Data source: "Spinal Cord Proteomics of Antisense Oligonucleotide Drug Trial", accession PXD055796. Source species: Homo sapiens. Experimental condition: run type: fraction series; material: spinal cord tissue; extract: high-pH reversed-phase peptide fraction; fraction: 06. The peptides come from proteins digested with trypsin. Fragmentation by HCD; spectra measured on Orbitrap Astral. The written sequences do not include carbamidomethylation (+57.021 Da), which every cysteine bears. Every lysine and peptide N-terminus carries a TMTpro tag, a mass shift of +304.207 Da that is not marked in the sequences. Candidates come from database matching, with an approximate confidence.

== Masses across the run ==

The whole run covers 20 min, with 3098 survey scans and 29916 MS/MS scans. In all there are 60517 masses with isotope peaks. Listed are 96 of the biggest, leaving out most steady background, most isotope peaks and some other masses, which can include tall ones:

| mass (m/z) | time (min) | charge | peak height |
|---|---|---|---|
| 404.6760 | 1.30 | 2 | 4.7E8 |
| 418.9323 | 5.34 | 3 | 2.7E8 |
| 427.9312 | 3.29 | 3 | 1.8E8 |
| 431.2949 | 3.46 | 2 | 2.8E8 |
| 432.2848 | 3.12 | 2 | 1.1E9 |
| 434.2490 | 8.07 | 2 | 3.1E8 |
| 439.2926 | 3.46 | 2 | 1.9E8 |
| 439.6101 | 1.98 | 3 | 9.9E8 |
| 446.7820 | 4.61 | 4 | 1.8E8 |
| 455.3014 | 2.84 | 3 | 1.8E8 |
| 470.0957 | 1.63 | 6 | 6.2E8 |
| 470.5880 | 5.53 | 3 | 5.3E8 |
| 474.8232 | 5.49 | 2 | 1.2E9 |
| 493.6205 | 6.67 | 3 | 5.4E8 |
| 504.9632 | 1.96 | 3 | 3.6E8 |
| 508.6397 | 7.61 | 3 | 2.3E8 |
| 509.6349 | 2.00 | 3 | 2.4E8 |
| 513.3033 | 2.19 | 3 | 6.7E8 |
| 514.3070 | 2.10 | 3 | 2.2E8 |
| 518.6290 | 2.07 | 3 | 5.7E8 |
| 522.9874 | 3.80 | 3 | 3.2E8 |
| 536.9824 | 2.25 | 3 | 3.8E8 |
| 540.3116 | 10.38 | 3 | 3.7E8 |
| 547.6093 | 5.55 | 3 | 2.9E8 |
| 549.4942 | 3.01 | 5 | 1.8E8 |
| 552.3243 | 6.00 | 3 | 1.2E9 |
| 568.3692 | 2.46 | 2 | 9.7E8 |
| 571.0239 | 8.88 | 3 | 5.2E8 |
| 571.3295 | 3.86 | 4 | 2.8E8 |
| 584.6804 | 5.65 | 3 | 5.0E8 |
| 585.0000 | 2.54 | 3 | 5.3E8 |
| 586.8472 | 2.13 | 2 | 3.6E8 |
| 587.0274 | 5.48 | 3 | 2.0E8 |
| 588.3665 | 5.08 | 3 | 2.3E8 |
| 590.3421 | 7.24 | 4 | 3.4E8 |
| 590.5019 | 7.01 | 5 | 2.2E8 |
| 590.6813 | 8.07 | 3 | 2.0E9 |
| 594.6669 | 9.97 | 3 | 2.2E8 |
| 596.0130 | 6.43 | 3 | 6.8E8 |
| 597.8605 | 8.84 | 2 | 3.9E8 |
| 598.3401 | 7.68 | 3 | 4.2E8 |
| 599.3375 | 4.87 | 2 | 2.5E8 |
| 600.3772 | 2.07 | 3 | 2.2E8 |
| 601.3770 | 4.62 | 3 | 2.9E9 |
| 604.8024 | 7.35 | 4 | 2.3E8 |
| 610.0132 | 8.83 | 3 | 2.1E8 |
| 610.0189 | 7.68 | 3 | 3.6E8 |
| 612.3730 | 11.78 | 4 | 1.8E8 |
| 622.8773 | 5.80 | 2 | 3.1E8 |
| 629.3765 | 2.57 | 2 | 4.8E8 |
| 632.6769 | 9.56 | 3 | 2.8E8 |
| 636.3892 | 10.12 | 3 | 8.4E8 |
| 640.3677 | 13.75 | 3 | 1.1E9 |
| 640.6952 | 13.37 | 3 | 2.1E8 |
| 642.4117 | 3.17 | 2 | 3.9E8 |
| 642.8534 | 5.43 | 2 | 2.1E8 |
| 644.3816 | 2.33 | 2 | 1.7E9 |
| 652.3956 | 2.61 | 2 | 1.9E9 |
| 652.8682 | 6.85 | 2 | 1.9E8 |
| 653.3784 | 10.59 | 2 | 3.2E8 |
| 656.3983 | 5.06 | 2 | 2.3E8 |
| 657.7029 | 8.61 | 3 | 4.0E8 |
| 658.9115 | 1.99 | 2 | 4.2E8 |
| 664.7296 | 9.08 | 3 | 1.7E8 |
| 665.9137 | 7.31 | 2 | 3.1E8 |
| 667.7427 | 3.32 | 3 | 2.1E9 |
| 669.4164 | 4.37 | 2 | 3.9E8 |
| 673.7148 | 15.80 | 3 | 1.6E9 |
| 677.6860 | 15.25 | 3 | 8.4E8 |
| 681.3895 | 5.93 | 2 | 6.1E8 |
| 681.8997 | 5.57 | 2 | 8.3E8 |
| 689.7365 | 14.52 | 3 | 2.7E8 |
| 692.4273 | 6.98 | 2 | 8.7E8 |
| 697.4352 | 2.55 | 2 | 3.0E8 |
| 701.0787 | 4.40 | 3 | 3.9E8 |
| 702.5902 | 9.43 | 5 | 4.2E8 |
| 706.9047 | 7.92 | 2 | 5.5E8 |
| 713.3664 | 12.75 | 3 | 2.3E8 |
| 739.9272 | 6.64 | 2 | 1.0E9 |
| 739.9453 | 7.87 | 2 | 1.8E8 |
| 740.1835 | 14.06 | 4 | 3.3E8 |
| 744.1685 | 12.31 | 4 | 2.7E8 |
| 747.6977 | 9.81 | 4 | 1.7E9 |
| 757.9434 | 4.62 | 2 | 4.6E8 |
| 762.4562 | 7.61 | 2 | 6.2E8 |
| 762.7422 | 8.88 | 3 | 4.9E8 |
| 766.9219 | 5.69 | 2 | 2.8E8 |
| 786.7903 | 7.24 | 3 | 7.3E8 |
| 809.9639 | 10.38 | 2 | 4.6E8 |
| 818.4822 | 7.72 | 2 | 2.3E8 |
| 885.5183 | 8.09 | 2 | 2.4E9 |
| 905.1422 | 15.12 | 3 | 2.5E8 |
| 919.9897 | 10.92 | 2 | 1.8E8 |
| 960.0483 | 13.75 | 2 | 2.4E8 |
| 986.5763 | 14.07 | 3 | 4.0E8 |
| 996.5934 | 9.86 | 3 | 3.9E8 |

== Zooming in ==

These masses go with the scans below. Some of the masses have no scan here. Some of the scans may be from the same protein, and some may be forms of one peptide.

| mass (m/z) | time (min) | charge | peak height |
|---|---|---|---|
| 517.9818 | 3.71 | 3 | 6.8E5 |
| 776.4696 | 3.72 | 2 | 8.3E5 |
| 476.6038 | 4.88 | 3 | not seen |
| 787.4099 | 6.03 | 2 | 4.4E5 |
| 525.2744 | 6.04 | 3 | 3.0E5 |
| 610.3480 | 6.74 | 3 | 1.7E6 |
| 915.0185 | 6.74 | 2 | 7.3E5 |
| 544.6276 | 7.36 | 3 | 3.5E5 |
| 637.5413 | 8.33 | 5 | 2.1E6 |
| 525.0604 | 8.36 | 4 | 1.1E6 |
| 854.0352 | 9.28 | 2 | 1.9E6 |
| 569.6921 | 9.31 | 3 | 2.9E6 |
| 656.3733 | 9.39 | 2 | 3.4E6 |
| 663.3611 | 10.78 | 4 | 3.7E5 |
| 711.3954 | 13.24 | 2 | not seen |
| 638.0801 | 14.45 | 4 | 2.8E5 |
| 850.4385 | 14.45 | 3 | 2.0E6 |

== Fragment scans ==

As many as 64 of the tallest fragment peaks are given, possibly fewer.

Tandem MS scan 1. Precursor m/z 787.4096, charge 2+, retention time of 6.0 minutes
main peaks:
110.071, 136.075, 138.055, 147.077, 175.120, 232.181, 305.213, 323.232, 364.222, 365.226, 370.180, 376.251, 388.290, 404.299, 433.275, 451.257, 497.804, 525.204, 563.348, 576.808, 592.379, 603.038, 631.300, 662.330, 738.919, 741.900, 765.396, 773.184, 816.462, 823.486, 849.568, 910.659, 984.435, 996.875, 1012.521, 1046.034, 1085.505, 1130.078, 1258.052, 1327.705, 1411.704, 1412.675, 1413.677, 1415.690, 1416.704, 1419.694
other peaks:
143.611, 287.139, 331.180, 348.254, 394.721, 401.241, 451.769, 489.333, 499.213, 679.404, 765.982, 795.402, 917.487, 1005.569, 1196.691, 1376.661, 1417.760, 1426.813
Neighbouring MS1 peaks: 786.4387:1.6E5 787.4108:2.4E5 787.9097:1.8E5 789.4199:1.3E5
Likeliest peptide: AITGVVCYACR
Certainty: good
Assigned peaks: 136.075 [imm. Y], 175.120 [y1], 305.213 [tag ion], 348.254 [a1], 376.251 [b1], 489.333 [b2], 984.435 [y8], 1005.569 [b7]

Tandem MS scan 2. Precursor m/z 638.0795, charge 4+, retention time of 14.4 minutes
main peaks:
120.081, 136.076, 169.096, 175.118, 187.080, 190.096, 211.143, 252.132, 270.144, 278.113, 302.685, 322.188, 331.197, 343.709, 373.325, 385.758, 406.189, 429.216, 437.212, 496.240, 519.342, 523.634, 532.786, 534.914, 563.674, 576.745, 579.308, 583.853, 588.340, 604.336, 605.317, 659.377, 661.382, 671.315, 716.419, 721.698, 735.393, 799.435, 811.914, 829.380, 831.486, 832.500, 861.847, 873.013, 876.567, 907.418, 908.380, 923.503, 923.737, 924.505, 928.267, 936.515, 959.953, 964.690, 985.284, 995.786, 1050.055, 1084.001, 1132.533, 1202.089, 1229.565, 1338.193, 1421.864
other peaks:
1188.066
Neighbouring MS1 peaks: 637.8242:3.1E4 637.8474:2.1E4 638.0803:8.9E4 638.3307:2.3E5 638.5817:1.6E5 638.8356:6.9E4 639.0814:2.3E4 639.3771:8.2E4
Likeliest peptide: LEGGVAYNVIPATMSASFDFR
Certainty: good
Assigned peaks: 120.081 [imm. F], 136.076 [imm. Y], 175.118 [y1], 322.188 [y2], 406.189 [y7-H2O^2], 437.212 [y3], 519.342 [a2], 661.382 [b4], 671.315 [y5], 829.380 [y7], 831.486 [b6], 1229.565 [y11]

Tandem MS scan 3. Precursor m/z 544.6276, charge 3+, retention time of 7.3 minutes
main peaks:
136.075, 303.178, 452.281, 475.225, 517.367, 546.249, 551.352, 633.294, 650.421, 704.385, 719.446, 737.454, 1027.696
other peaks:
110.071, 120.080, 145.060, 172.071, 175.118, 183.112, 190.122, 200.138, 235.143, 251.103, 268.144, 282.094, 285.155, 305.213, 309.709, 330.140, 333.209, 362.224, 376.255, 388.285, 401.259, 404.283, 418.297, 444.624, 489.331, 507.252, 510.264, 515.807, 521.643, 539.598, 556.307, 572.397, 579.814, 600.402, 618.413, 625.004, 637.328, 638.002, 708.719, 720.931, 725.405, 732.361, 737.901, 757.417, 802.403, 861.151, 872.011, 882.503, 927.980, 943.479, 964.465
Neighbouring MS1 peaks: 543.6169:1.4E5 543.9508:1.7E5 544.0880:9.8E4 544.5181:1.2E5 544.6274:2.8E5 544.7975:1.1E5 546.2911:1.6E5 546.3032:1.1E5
Likeliest peptide: FVVSYVSAGN[Deamidated]QR
Certainty: firm
Assigned peaks: 120.080 [imm. F], 136.075 [imm. Y], 175.118 [y1], 251.103 [int. SY], 303.178 [y2], 305.213 [tag ion], 452.281 [b1], 475.225 [y4], 551.352 [b2], 633.294 [y6], 650.421 [b3], 719.446 [b4-H2O], 732.361 [y7], 737.454 [b4], 882.503 [b5-H2O], 964.465 [y9-H2O]

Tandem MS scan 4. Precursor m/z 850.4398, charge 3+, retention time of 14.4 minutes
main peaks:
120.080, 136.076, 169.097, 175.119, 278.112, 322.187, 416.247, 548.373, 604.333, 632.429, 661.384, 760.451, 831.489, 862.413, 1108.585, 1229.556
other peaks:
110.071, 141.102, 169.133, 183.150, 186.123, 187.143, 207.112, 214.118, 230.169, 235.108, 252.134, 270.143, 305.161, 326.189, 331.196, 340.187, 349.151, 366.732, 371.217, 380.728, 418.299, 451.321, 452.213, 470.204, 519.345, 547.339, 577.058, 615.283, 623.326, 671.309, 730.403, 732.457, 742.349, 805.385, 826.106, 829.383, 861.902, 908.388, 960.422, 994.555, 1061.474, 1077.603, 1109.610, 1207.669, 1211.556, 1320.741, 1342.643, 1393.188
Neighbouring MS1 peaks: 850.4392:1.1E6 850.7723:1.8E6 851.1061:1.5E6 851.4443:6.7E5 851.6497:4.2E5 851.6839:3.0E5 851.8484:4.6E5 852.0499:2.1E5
The same neutral mass as scan 2, at another charge and at about the same time. Recurring here: scan 2's b4, b6, y1, y2, y5, y7 and y11.
Likeliest peptide: LEGGVAYNVIPATMSASFDFR
Certainty: firm
Assigned peaks: 120.080 [imm. F], 136.076 [imm. Y], 141.102 [int. PA-CO], 169.097 [int. PA], 175.119 [y1], 186.123 [int. NV-CO], 207.112 [int. AY-CO], 214.118 [int. NV], 235.108 [int. AY], 252.134 [int. PAT-H2O], 270.143 [int. PAT], 278.112 [int. YN], 305.161 [y2-NH3], 322.187 [y2], 349.151 [int. AYN], 418.299 [b1], 519.345 [a2], 547.339 [b2], 615.283 [y11^2], 661.384 [b4], 671.309 [y5], 732.457 [a5], 742.349 [y6], 760.451 [b5], 829.383 [y7], 831.489 [b6], 960.422 [y8], 994.555 [b7], 1061.474 [y9], 1108.585 [b8], 1207.669 [b9], 1211.556 [y11-H2O], 1229.556 [y11], 1320.741 [b10], 1342.643 [y12]

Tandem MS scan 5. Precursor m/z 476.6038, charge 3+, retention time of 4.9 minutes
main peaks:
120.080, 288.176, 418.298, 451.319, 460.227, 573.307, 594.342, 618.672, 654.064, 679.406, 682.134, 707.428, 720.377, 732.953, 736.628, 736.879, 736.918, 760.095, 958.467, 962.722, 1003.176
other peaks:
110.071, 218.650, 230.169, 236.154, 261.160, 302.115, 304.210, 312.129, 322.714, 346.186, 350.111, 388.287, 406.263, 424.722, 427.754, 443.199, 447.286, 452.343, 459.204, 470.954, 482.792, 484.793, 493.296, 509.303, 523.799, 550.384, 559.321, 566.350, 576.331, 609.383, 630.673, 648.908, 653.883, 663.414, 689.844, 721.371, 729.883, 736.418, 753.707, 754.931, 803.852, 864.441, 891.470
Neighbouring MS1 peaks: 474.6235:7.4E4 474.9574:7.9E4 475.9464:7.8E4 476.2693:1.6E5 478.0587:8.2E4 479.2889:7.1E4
Likeliest peptide: TSTIFLNGNR picked at isotope +1
Certainty: firm
Assigned peaks: 120.080 [imm. F], 346.186 [y3], 406.263 [b1], 443.199 [y4-NH3], 460.227 [y4], 493.296 [b2], 566.350 [a3], 573.307 [y5], 576.331 [b3-H2O], 594.342 [b3], 707.428 [b4], 720.377 [y6]

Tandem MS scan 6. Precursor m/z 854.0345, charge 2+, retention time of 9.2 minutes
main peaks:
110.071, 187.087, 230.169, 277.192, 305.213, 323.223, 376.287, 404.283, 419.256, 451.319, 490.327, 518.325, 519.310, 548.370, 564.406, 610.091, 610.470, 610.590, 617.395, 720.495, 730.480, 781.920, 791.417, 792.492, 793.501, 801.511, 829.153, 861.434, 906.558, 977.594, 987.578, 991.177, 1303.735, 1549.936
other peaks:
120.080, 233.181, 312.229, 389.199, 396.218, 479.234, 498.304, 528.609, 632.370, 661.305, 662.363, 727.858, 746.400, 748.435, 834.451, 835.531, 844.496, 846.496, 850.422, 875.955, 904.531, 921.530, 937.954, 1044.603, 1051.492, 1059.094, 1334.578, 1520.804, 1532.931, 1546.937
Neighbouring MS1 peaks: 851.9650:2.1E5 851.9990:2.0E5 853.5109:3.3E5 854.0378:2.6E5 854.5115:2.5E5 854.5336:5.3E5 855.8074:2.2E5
Likeliest peptide: NVVIAADGVLK
Certainty: firm
Assigned peaks: 305.213 [tag ion], 312.229 [int. VVI], 419.256 [b1], 451.319 [y1], 490.327 [a2], 518.325 [b2], 564.406 [y2], 617.395 [b3], 720.495 [y4], 730.480 [b4], 801.511 [b5], 835.531 [y5], 906.558 [y6], 977.594 [y7], 987.578 [b7], 1044.603 [b8]

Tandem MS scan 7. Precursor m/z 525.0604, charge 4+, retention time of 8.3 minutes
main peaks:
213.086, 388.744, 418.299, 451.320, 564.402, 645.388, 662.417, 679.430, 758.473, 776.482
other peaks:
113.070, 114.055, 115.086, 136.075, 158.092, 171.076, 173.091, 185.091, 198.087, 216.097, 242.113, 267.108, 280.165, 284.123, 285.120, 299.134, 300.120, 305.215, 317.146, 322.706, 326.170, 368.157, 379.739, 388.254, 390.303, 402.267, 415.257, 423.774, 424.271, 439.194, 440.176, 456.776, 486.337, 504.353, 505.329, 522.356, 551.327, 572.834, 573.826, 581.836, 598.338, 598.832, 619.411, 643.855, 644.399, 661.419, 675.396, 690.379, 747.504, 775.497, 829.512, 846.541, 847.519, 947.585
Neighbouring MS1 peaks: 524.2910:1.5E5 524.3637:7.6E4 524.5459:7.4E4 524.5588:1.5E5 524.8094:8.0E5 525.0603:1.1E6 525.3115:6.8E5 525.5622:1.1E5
Likeliest peptide: LSRLATN[Deamidated]TSAPDLK picked at isotope +1
Certainty: good
Assigned peaks: 173.091 [int. AT], 185.091 [int. PD-CO], 213.086 [int. PD], 284.123 [int. APD], 305.215 [tag ion], 322.706 [b3-NH3^2], 326.170 [int. PDL], 379.739 [y4-H2O^2], 388.744 [y4^2], 390.303 [a1], 415.257 [y5-H2O^2], 418.299 [b1], 451.320 [y1], 505.329 [b2], 564.402 [y2], 572.834 [b8-H2O^2], 581.836 [b8^2], 644.399 [b3-NH3], 661.419 [y3-H2O], 662.417 [y3-H2O M+1], 679.430 [y3], 758.473 [y4-H2O], 776.482 [y4], 829.512 [y5-H2O], 847.519 [y5]

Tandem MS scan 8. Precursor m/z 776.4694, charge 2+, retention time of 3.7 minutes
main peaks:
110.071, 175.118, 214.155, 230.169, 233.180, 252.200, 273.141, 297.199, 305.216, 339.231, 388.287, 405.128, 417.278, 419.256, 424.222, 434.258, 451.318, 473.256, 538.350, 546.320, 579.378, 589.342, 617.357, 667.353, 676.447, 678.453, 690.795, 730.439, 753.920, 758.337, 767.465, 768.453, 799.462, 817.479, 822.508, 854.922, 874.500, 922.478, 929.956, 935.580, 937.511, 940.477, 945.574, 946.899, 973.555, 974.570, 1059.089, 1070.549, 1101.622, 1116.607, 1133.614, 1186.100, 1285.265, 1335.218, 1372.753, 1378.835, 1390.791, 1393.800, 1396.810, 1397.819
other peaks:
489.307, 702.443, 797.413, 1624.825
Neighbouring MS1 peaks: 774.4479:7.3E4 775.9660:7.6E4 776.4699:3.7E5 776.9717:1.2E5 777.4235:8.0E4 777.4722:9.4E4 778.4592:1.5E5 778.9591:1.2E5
Likeliest peptide: PSGAISGVQK
Certainty: firm
Assigned peaks: 305.216 [tag ion], 451.318 [y1], 489.307 [b2], 546.320 [b3], 579.378 [y2], 617.357 [b4], 678.453 [y3], 702.443 [a5], 730.439 [b5], 767.465 [parent-H2O^2], 799.462 [b6-H2O], 817.479 [b6], 822.508 [y5], 874.500 [b7], 935.580 [y6], 945.574 [a8], 973.555 [b8], 1101.622 [b9]

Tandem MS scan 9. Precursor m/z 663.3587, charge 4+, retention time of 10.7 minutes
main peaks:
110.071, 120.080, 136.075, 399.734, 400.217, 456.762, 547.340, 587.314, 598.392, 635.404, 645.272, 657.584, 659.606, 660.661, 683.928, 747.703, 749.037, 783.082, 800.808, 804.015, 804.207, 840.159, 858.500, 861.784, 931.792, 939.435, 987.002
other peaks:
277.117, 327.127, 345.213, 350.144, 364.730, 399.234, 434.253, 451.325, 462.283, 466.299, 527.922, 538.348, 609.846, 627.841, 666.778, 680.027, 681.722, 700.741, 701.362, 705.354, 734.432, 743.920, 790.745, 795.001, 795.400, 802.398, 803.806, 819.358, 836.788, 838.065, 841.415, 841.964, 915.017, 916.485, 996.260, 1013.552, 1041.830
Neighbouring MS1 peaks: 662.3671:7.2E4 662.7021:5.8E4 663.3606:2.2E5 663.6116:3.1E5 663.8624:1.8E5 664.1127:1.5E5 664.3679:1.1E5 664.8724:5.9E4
Likeliest peptide: ELHDLFN[Deamidated]LPHDRPYFK
Certainty: fair
Other contenders: ELHDLFNLPHDRPYFK picked at isotope +1 (speculative)
Assigned peaks for the leading candidate: 110.071 [imm. H], 120.080 [imm. F], 136.075 [imm. Y], 400.217 [b4^2], 434.253 [b1], 451.325 [y1], 456.762 [b5^2], 547.340 [b2], 598.392 [y2], 858.500 [y4]

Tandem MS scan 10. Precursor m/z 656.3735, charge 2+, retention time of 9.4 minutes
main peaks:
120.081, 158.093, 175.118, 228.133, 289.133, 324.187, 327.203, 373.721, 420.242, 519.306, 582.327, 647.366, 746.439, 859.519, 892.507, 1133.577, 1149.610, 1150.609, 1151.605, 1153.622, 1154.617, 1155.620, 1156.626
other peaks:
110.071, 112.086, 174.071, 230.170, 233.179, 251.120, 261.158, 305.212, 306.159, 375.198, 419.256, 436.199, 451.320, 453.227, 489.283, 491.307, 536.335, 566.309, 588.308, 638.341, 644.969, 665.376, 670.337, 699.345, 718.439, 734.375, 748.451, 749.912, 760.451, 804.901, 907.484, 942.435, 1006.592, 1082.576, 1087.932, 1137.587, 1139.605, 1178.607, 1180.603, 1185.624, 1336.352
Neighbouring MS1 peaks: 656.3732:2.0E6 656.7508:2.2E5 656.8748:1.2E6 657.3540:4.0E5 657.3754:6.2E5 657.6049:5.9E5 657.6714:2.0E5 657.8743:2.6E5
Likeliest peptide: DVQVLFMR
Certainty: firm
Assigned peaks: 112.086 [imm. R-NH3], 120.081 [imm. F], 158.093 [y1-NH3], 175.118 [y1], 289.133 [y2-NH3], 305.212 [tag ion], 306.159 [y2], 327.203 [int. VQV], 420.242 [b1], 436.199 [y3-NH3], 453.227 [y3], 491.307 [a2], 519.306 [b2], 566.309 [y4], 647.366 [b3], 665.376 [y5], 718.439 [a4], 746.439 [b4], 859.519 [b5], 892.507 [y7], 1006.592 [b6]

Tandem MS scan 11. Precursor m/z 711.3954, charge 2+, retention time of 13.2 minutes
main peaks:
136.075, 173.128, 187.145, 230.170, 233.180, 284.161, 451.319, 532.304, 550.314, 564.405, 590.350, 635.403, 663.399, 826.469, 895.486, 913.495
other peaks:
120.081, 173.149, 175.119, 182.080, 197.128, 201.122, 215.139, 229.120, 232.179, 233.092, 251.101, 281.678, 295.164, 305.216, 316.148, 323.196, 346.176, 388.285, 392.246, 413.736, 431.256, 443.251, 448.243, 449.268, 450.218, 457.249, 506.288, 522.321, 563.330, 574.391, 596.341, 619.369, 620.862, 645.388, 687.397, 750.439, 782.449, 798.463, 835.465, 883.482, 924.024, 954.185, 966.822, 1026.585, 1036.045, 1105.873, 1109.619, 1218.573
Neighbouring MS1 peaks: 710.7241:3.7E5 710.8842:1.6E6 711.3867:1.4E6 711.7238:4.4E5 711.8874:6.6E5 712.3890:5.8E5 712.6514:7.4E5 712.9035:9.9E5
Likeliest peptide: SGTLYSLTLY
Certainty: firm
Assigned peaks: 136.075 [imm. Y], 173.128 [int. SL-CO], 182.080 [y1], 187.145 [int. TL-CO], 197.128 [int. TL-H2O], 201.122 [int. SL], 215.139 [int. TL], 233.092 [int. YS-H2O], 251.101 [int. YS], 295.164 [y2], 305.216 [tag ion], 392.246 [b1], 431.256 [b2-H2O], 449.268 [b2], 522.321 [a3], 532.304 [b3-H2O], 550.314 [b3], 635.403 [a4], 645.388 [b4-H2O], 663.399 [b4], 798.463 [a5], 826.469 [b5], 895.486 [b6-H2O], 913.495 [b6], 1026.585 [b7], 1109.619 [b8-H2O]

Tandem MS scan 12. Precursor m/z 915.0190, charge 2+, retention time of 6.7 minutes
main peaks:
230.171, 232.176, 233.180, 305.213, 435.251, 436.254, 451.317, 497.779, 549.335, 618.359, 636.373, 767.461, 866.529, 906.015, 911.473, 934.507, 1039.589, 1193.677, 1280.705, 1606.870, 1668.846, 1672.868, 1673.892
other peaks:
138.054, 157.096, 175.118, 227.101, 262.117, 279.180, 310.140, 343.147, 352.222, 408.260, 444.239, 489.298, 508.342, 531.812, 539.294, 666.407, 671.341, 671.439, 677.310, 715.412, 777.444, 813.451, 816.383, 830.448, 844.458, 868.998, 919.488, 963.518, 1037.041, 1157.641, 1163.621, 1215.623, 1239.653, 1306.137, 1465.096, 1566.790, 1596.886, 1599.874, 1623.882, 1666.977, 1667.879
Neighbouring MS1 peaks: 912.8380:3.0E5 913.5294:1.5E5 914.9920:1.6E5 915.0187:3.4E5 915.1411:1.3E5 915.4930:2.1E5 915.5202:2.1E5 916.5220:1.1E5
Likeliest peptide: MISPETVTGTGK
Certainty: firm
Assigned peaks: 227.101 [int. PE], 305.213 [tag ion], 408.260 [a1], 436.254 [b1], 451.317 [y1], 508.342 [y2], 549.335 [b2], 618.359 [b3-H2O], 636.373 [b3], 666.407 [y4], 715.412 [b4-H2O], 767.461 [y5], 844.458 [b5-H2O], 866.529 [y6], 906.015 [parent-H2O^2], 963.518 [b6], 1163.621 [b8], 1193.677 [y9], 1280.705 [y10]

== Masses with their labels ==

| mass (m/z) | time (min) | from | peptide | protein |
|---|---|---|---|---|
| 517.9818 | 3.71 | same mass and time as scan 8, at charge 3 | PSGAISGVQK | TBK1 |
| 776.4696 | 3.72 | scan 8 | PSGAISGVQK | TBK1 |
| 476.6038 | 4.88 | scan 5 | TSTIFLNGNR picked at isotope +1 | TNXB |
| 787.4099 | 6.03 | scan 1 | AITGVVCYACR | TBK1 |
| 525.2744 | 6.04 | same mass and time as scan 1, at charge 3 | AITGVVCYACR | TBK1 |
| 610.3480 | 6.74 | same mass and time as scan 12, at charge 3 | MISPETVTGTGK | MAP4 |
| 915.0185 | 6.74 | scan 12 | MISPETVTGTGK | MAP4 |
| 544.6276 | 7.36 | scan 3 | FVVSYVSAGN[Deamidated]QR | TNXB |
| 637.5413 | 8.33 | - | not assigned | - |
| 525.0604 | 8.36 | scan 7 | LSRLATN[Deamidated]TSAPDLK picked at isotope +1 | MAP4 |
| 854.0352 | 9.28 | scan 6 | NVVIAADGVLK | MAP3K20 |
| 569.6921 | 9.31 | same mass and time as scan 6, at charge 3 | NVVIAADGVLK | MAP3K20 |
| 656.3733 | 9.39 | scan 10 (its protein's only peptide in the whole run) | DVQVLFMR | OPLAH (rests on one peptide) |
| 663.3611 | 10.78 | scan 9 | ELHDLFN[Deamidated]LPHDRPYFK (uncertain) | UFSP2 |
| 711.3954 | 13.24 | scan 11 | SGTLYSLTLY | TNXB (or a close relative) |
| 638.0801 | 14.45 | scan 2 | LEGGVAYNVIPATMSASFDFR | ACY1 |
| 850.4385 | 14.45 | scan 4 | LEGGVAYNVIPATMSASFDFR | ACY1 |

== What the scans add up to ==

- Scans 1 and 8: 2 peptides of Serine/threonine-protein kinase TBK1 (TBK1, Q9UHD2). These scans cover residues 242-251 and 417-427 of its 729 residues.
- Scans 3, 5 and 11: 3 peptides of Tenascin-X (TNXB, P22105). These scans cover residues 870-881, 3725-3734 and 4043-4052 of its 4244 residues. 1 of the peptides could also come from a close relative.
- Scans 7 and 12: 2 peptides of Microtubule-associated protein 4 (MAP4, P27816). These scans cover residues 622-633 and 920-933 of its 1152 residues.